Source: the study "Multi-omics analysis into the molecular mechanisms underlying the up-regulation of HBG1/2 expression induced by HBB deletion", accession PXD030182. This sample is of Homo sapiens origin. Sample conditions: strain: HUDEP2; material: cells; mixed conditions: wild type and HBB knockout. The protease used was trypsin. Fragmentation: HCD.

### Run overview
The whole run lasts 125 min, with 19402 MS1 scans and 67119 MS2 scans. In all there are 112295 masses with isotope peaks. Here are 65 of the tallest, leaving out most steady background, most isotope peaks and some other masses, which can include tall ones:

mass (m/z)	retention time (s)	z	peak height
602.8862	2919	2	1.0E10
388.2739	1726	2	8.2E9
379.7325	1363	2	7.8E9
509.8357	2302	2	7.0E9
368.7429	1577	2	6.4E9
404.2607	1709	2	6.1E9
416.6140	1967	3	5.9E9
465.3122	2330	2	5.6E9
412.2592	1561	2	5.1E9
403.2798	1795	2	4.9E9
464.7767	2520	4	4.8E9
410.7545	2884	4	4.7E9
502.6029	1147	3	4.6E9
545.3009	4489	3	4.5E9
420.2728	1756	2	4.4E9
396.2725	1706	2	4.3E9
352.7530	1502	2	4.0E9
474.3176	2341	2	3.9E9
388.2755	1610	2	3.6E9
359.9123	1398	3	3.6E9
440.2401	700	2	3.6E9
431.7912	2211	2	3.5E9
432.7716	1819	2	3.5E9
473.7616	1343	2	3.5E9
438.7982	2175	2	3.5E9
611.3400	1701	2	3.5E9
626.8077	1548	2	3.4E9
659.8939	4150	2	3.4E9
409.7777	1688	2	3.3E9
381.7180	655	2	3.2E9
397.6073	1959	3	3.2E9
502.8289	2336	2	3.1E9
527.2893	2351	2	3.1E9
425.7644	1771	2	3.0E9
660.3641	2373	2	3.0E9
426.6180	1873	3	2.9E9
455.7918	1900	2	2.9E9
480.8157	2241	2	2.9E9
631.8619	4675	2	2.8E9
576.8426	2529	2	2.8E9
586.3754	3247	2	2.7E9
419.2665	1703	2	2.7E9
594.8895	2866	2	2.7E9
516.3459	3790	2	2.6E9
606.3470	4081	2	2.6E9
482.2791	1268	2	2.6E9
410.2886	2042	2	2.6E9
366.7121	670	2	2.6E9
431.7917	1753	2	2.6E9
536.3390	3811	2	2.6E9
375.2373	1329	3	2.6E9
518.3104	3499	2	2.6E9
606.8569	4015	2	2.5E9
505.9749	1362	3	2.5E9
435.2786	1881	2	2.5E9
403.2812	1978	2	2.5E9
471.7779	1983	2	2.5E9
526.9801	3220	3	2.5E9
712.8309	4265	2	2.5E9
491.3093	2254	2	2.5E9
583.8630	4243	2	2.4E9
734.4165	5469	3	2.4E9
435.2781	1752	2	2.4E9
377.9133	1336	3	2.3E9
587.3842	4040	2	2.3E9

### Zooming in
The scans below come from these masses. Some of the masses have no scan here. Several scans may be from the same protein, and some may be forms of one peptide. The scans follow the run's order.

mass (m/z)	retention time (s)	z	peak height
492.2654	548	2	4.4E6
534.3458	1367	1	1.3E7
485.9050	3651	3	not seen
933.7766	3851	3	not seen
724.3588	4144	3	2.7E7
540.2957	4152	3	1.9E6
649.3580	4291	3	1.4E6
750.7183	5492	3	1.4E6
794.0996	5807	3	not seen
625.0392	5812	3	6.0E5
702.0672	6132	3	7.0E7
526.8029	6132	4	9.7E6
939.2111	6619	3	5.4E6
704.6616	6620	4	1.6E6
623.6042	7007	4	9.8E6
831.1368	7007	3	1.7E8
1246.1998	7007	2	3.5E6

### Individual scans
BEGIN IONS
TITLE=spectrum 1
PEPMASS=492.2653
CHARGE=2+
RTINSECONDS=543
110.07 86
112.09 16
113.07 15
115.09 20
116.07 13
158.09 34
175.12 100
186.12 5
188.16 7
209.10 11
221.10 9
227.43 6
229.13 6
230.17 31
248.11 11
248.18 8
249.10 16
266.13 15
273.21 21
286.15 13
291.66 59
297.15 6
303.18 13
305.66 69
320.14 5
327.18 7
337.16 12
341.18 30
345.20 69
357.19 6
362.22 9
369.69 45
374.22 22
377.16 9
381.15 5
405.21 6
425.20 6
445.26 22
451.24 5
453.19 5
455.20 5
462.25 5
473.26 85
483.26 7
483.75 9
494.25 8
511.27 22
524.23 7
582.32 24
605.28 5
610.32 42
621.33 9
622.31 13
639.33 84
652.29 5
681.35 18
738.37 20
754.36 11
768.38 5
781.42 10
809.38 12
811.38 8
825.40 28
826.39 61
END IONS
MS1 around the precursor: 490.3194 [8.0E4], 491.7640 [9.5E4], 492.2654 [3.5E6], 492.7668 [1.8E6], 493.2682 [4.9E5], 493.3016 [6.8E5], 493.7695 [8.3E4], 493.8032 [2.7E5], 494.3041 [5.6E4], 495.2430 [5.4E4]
Fragment assignments:
110.07: immonium H
112.09: immonium R-NH3
158.09: y1-NH3
175.12: y1
209.10: HA internal
229.13: y2-NH3
230.17: intact tag
266.13: QH internal
286.15: y3-NH3
303.18: y3
337.16: QHA internal
341.18: b4++
345.20: b1
357.19: y4-NH3
369.69: b5++
374.22: y4
405.21: b6++
445.26: a2
473.26: b2
483.26: parent-H2O++
483.75: parent-NH3++
494.25: y5-NH3
511.27: y5
582.32: a3
610.32: b3
622.31: y6-NH3
639.33: y6
681.35: b4
738.37: b5
Assignment: (tmt)-DQHAGAR - almost certain

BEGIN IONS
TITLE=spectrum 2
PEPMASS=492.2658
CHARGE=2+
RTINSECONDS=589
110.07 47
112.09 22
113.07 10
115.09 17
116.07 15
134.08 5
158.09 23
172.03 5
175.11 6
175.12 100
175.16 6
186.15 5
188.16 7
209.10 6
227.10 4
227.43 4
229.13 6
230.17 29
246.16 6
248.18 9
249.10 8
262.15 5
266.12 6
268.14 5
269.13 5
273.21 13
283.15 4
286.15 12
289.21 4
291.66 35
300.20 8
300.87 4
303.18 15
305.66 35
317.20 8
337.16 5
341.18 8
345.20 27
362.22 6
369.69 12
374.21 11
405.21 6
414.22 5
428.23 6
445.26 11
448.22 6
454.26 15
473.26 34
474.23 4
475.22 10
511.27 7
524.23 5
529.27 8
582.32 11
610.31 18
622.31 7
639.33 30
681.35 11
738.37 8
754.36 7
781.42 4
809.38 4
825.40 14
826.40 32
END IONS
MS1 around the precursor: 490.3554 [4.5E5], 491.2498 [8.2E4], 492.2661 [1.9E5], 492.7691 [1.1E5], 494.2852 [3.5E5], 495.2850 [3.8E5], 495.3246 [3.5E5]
Same precursor as scan 1. Recurring here: scan 1's b5, b5++, b6++, y1, y3, y4, y5 and y6.
Fragment assignments:
110.07: immonium H
112.09: immonium R-NH3
158.09: y1-NH3
175.12: y1
209.10: HA internal
229.13: y2-NH3
230.17: intact tag
246.16: y2
266.12: QH internal
286.15: y3-NH3
303.18: y3
317.20: a1
337.16: QHA internal
341.18: b4++
345.20: b1
369.69: b5++
374.21: y4
405.21: b6++
445.26: a2
473.26: b2
511.27: y5
582.32: a3
610.31: b3
622.31: y6-NH3
639.33: y6
681.35: b4
738.37: b5
Assignment: (tmt)-DQHAGAR - almost certain

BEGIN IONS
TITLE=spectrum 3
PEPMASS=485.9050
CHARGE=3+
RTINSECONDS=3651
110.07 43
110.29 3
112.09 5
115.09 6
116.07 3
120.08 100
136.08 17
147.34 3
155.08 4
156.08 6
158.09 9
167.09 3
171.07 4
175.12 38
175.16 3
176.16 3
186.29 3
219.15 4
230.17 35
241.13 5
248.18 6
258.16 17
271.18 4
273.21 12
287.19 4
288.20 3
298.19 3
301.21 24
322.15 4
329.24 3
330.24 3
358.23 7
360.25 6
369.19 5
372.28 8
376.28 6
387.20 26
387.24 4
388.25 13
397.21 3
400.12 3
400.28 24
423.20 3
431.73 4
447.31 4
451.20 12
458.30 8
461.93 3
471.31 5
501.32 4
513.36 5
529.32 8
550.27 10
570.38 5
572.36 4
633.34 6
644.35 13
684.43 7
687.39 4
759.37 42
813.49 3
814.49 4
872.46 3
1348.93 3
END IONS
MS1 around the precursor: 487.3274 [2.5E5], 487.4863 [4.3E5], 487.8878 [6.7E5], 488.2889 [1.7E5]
Fragment assignments:
112.09: immonium R-NH3
120.08: immonium F
158.09: y1-NH3
175.12: y1
230.17: intact tag
258.16: y2-CH4SO
273.21: a1
301.21: b1
322.15: y2
372.28: a2
387.20: y3-CH4SO
400.28: b2
451.20: y3
501.32: a3
529.32: b3
550.27: y4
633.34: y5-CH4SO
644.35: b4
759.37: b5
Assignment: (tmt)-AVEDDFVEM(ox)R - almost certain

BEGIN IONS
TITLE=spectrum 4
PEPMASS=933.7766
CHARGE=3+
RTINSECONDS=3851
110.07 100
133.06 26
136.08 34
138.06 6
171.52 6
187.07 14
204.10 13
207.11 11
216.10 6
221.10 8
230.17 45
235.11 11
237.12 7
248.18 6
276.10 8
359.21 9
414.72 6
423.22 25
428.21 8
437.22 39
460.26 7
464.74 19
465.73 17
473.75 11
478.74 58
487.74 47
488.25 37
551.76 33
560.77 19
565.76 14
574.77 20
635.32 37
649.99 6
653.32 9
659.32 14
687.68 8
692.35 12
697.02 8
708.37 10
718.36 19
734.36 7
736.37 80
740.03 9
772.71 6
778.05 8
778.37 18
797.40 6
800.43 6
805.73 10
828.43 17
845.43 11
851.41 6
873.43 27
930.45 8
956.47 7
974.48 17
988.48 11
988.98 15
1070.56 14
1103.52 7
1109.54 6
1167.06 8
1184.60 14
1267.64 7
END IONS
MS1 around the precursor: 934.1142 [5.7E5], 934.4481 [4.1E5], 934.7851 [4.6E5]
Fragment assignments:
110.07: immonium H
133.06: y1
136.08: immonium Y
187.07: y2-NH3
204.10: y2
207.11: YA-CO internal
216.10: NT internal
230.17: intact tag
235.11: YA internal
276.10: TC[+71.0371] internal
359.21: b1
428.21: b5-H2O++
437.22: b5++
460.26: a2
478.74: b6-H2O++
487.74: b6++
488.25: b2
565.76: b7-H2O++
574.77: b7++
635.32: b3
708.37: a4
718.36: b4-H2O
736.37: b4
828.43: PEDK[+229.1629]E internal
845.43: a5
873.43: b5
956.47: b6-H2O
974.48: b6
988.48: b12++
988.98: b12++ isotope
1109.54: b14++
Assignment: [+229.1629]-EEFTHTC[+71.0371]PEDK[+229.1629]EIENTYAN - highly likely

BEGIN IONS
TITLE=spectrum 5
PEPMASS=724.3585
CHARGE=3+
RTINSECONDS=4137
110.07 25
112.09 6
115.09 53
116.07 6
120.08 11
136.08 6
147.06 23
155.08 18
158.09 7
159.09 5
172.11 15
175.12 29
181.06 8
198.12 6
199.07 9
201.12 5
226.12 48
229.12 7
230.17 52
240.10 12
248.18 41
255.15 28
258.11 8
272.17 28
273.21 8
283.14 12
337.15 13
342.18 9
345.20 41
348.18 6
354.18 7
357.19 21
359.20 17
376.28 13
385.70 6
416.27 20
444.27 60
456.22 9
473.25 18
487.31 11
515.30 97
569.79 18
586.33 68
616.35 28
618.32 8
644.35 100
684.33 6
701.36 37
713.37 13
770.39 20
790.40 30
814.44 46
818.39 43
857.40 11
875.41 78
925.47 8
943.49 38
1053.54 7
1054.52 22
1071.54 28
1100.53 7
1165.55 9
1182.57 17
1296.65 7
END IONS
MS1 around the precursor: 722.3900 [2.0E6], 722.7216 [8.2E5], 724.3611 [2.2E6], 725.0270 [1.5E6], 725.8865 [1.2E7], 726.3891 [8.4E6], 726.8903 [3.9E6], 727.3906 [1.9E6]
Fragment assignments:
112.09: immonium R-NH3
155.08: GP internal
158.09: y1-NH3
175.12: y1
198.12: PQ-CO internal
201.12: LD-CO internal
226.12: PQ internal
229.12: LD internal
230.17: intact tag
240.10: QE-H2O internal
255.15: y2-NH3
258.11: QE internal
272.17: y2
283.14: GPQ internal
342.18: y3-NH3
345.20: b1
354.18: PQQ internal
359.20: y3
416.27: a2
444.27: b2
456.22: y4-NH3
473.25: y4
487.31: a3
515.30: b3
586.33: y5
616.35: a4
644.35: b4
684.33: y6-NH3
701.36: y6
790.40: a5
814.44: y7
818.39: b5
857.40: b6-H2O
875.41: b6
925.47: y8-H2O
943.49: y8
1053.54: y9-H2O
1054.52: y9-NH3
1071.54: y9
1100.53: b8
1182.57: y10-NH3
1296.65: y11
Assignment: [+229.1629]-DVAEC[+71.0371]GPQQELDLNSPR - highly likely

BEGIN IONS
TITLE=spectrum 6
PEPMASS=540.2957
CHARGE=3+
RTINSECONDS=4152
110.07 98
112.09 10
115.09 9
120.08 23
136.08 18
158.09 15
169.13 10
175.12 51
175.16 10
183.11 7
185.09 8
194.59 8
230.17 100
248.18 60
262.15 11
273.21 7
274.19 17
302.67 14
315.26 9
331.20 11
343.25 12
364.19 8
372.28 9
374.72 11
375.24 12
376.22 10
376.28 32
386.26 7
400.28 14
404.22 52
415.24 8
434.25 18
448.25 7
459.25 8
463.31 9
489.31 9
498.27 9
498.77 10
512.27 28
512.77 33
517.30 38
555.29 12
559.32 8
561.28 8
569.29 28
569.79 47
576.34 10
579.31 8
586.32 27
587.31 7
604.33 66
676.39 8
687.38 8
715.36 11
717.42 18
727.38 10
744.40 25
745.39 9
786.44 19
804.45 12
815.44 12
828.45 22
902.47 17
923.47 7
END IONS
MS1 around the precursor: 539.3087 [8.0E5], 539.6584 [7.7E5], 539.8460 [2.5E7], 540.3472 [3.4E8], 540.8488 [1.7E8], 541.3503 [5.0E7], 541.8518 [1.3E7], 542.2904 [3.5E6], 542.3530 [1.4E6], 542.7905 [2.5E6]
Fragment assignments:
112.09: immonium R-NH3
158.09: y1-NH3
175.12: y1
230.17: intact tag
262.15: y2
364.19: y7-NH3++
375.24: y3
376.22: a1
404.22: b1
489.31: a2
517.30: b2
559.32: y5
576.34: a3
586.32: b3-H2O
604.33: b3
687.38: y6
717.42: b4
727.38: y7-NH3
744.40: y7
786.44: b5-H2O
804.45: b5
815.44: y8
902.47: y9
Assignment: [+229.1629]-C[+71.0371]LSLSAGQTT[-18.0106]LSR - less likely or [+229.1629]-C[+71.0371]LSLSAGQT[-18.0106]TLSR - less likely
The site of the modification is ambiguous.

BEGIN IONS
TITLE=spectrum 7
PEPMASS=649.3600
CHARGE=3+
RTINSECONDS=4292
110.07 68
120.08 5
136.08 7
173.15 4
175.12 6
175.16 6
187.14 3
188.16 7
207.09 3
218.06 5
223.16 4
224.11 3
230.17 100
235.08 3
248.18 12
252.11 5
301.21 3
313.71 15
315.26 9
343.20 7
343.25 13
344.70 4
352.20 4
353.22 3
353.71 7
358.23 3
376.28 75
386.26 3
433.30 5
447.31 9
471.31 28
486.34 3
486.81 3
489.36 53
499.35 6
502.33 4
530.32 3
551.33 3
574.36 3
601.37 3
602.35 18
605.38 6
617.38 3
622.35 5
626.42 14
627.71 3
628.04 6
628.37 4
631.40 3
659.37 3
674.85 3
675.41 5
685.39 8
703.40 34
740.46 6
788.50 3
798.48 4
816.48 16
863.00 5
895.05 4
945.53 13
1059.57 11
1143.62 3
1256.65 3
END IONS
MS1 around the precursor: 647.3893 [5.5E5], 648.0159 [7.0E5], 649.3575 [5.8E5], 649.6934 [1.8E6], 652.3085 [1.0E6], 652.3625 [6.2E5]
Fragment assignments:
110.07: immonium H
224.11: NH-CO internal
230.17: intact tag
252.11: NH internal
313.71: y3++
315.26: a1
343.25: b1
376.28: y1
471.31: b2
489.36: y2
574.36: a3
602.35: b3
626.42: y3
675.41: a4
685.39: b4-H2O
703.40: b4
740.46: y4
798.48: b5-H2O
816.48: b5
945.53: b6
1059.57: b7
1256.65: b9-CH4SO
Assignment: (tmt)-LQMTIENM(ox)NHLK(tmt) - almost certain

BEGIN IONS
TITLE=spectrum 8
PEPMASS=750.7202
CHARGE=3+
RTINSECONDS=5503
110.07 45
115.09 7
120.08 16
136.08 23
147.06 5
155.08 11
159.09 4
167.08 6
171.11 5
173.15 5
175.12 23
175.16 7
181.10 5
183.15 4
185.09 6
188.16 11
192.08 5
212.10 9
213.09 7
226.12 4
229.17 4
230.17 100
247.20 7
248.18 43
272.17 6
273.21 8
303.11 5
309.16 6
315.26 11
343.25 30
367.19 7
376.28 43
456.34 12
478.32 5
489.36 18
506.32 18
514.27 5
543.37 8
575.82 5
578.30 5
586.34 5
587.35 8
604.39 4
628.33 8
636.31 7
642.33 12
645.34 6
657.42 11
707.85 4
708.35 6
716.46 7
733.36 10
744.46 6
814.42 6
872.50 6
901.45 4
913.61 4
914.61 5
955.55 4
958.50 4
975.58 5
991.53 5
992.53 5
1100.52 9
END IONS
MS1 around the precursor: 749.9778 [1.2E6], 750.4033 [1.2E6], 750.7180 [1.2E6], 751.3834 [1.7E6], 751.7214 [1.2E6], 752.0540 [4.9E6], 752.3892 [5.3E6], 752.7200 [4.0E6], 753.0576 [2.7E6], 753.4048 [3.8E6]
Fragment assignments:
175.12: y1
230.17: intact tag
272.17: y2
315.26: a1
343.25: b1
456.34: b2
543.37: b3
657.42: b4
814.42: y7-CH4SO
872.50: b6
1100.52: y10-CH4SO
Assignment: (tmt)-LLSNSQTLGNDMLM(ox)NTPR - about even or (tmt)-LLSNSQTLGNDM(ox)LMNTPR - about even
The site of the modification is ambiguous.

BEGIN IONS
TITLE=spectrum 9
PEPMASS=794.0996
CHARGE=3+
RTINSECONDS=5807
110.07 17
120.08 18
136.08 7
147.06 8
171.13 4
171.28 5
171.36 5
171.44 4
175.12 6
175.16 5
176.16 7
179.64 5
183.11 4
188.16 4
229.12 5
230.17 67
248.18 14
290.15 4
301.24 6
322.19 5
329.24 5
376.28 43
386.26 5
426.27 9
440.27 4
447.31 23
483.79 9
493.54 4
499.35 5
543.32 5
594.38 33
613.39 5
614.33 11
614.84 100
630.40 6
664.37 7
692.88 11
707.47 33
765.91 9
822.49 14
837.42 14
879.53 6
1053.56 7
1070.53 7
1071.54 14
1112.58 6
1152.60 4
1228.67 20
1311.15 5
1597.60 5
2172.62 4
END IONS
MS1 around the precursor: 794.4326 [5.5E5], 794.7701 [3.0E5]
Fragment assignments:
120.08: immonium F
136.08: immonium Y
229.12: N[+0.9840]L internal
230.17: intact tag
376.28: y1
440.27: b3++
447.31: y2
483.79: b4++
594.38: y3
614.84: b6++
664.37: b7++
692.88: b8++
707.47: y4
822.49: y5
837.42: b10++
879.53: b3
1053.56: y7
1228.67: b6
Assignment: [+229.1629]-YK[+229.1629]ESFDVGC[+71.0371]N[+0.9840]LFAK[+229.1629] - highly likely

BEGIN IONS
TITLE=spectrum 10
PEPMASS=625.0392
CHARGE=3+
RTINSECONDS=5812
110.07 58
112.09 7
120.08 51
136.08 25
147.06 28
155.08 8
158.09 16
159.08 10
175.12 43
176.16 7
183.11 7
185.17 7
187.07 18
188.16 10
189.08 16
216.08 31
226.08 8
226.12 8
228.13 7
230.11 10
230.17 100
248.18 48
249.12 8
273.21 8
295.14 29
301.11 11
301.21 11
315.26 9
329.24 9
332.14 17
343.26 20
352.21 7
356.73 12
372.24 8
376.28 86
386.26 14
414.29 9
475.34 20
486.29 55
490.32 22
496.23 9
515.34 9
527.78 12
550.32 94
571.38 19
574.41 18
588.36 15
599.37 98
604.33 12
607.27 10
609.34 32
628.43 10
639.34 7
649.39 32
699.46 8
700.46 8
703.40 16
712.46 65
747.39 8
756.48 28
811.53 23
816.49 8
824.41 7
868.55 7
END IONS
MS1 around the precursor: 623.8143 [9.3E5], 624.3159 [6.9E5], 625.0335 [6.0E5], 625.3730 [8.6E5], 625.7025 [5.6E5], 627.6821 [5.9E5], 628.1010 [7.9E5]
Fragment assignments:
230.17: intact tag
273.21: a1
301.11: GEN internal
301.21: b1
372.24: b2
376.28: y1
486.29: b3
550.32: y2
571.38: a4
599.37: b4
649.39: y3
712.46: b5
811.53: b6
868.55: b7
Assignment: [+229.1629]-AANILVGENLVC[+71.0371]K[+229.1629] - highly likely

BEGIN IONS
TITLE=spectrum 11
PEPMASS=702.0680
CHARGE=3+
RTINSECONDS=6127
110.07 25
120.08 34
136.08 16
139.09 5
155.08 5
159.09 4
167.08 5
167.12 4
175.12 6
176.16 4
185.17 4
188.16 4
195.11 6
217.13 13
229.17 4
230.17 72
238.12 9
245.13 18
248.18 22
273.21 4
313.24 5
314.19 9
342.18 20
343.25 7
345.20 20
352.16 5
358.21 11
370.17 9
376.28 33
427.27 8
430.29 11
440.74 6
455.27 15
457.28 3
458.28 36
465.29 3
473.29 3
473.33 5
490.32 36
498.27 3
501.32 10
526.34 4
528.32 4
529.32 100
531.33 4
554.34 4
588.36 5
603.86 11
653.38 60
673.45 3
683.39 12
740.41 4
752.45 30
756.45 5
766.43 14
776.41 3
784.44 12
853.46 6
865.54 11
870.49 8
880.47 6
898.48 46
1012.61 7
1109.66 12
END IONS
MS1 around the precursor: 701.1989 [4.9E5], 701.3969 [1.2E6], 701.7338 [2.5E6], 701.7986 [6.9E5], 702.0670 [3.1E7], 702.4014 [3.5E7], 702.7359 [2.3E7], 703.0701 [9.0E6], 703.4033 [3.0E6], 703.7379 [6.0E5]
Fragment assignments:
120.08: immonium F
136.08: immonium Y
155.08: PG internal
167.12: PP-CO internal
195.11: PP internal
217.13: PF-CO internal
230.17: intact tag
245.13: PF internal
342.18: PPF internal
345.20: b1
358.21: PFL internal
370.17: PGTN internal
376.28: y1
430.29: a2
455.27: PPFL internal
458.28: b2
473.29: y2-NH3
490.32: y2
501.32: a3
529.32: b3
554.34: PPFLV internal
603.86: y8++
653.38: y3
683.39: b5
752.45: y4
756.45: a6
766.43: b6-H2O
784.44: b6
865.54: y5
870.49: a7
880.47: b7-H2O
898.48: b7
1012.61: y6
1109.66: y7
Assignment: (tmt)-DLAPGTNPPFLVYNK(tmt) - almost certain

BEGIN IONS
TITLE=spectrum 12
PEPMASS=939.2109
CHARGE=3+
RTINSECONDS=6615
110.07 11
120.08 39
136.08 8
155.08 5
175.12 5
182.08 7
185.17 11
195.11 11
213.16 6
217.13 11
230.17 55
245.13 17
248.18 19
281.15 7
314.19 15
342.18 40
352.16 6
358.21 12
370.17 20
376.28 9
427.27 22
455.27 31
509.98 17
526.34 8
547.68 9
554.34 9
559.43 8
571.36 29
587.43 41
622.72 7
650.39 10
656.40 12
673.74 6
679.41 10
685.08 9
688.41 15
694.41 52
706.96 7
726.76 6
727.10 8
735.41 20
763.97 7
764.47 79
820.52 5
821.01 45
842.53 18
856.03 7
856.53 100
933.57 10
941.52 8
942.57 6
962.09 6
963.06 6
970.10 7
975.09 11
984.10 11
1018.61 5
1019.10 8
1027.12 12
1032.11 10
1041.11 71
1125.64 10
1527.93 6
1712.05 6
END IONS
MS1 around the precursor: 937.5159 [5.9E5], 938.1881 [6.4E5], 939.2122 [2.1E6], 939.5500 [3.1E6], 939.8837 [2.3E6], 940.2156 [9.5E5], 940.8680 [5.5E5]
Fragment assignments:
120.08: immonium F
136.08: immonium Y
155.08: PG internal
182.08: y1
185.17: LV-CO internal
195.11: PP internal
213.16: LV internal
217.13: PF-CO internal
230.17: intact tag
245.13: PF internal
281.15: y2
342.18: PPF internal
358.21: PFL internal
370.17: PGTN internal
455.27: PPFL internal
554.34: PPFLV internal
559.43: a1
587.43: b1
706.96: b6++
735.41: y6
764.47: b7++
821.01: b8++
856.53: b9++
933.57: b11++
941.52: PEELK(tmt)D internal
942.57: b4
975.09: b12-H2O++
984.10: b12++
1032.11: b13-H2O++
1041.11: b13++
1527.93: b7
1712.05: b9
Assignment: (tmt)-K(tmt)PEELK(tmt)DLAPGTNPPFLVY - almost certain

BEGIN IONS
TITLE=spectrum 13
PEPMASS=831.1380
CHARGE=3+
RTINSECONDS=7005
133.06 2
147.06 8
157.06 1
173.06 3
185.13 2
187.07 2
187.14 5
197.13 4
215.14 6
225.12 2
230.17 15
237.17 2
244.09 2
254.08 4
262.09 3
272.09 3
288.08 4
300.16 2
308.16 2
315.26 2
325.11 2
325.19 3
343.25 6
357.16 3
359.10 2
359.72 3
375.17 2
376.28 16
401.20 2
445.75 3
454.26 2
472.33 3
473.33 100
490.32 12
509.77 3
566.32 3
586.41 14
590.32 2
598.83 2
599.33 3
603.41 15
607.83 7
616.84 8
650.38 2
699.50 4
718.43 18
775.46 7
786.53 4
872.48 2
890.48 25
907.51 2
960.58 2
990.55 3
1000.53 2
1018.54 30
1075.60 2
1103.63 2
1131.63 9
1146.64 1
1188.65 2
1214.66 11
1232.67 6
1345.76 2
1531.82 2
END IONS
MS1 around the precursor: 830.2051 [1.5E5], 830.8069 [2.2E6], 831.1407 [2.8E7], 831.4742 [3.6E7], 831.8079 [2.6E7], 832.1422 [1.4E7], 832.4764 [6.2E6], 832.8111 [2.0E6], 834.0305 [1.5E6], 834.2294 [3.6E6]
Fragment assignments:
173.06: DG internal
185.13: LA internal
187.07: AD internal
187.14: LT-CO internal
197.13: LT-H2O internal
215.14: LT internal
230.17: intact tag
237.17: y2++
244.09: DQ internal
262.09: C[+71.0371]S internal
288.08: DGD internal
300.16: LAD internal
315.26: a1
343.25: b1
357.16: C[+71.0371]SL-H2O internal
375.17: C[+71.0371]SL internal
376.28: y1
401.20: TLAD internal
473.33: y2
490.32: b2
586.41: y3
603.41: b3
699.50: y4
718.43: b4
775.46: b5
786.53: y5
872.48: b6-H2O
890.48: b6
960.58: y6
990.55: a7
1000.53: b7-H2O
1018.54: b7
1075.60: y7
1103.63: a8
1131.63: b8
1146.64: y8
1214.66: b9-H2O
1232.67: b9
1345.76: b10
1531.82: b12
Assignment: [+229.1629]-LFLDGDQLTLADC[+71.0371]SLLPK[+229.1629] - highly likely

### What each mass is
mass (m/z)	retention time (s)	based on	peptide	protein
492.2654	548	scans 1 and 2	(tmt)-DQHAGAR	MCMBP
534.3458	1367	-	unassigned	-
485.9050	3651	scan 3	(tmt)-AVEDDFVEM(ox)R	MCMBP
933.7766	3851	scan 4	[+229.1629]-EEFTHTC[+71.0371]PEDK[+229.1629]EIENTYAN	CLIC2
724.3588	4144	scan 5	[+229.1629]-DVAEC[+71.0371]GPQQELDLNSPR	MCMBP
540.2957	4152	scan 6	[+229.1629]-C[+71.0371]LSLSAGQTT[-18.0106]LSR (only a guess)	MCMBP, if the peptide is right
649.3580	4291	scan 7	(tmt)-LQMTIENM(ox)NHLK(tmt)	MCMBP
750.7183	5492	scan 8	(tmt)-LLSNSQTLGNDMLM(ox)NTPR (site uncertain)	TIPIN
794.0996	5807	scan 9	[+229.1629]-YK[+229.1629]ESFDVGC[+71.0371]N[+0.9840]LFAK[+229.1629]	CLIC2
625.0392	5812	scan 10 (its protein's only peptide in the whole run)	[+229.1629]-AANILVGENLVC[+71.0371]K[+229.1629]	YES1 (or a close relative) (rests on one peptide)
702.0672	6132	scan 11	(tmt)-DLAPGTNPPFLVYNK(tmt)	CLIC2
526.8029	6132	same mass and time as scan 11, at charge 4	(tmt)-DLAPGTNPPFLVYNK(tmt)	CLIC2
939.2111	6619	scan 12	(tmt)-K(tmt)PEELK(tmt)DLAPGTNPPFLVY	CLIC2
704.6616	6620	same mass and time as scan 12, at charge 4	(tmt)-K(tmt)PEELK(tmt)DLAPGTNPPFLVY	CLIC2
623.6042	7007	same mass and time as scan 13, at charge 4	[+229.1629]-LFLDGDQLTLADC[+71.0371]SLLPK[+229.1629]	CLIC2
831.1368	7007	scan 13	[+229.1629]-LFLDGDQLTLADC[+71.0371]SLLPK[+229.1629]	CLIC2
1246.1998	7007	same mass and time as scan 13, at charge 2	[+229.1629]-LFLDGDQLTLADC[+71.0371]SLLPK[+229.1629]	CLIC2

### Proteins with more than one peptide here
- Scans 1, 2, 3, 5 and 7: 4 peptides of Mini-chromosome maintenance complex-binding protein (MCMBP, Q9BTE3). These scans cover residues 104-120, 183-189, 420-431 and 572-581 of its 642 residues. Scan 6 may belong here too.
- Scans 4, 9, 11, 12 and 13: 5 peptides of Chloride intracellular channel protein 2 (CLIC2, O15247). These scans cover residues 57-77, 106-119, 172-189 and 223-241 of its 247 residues.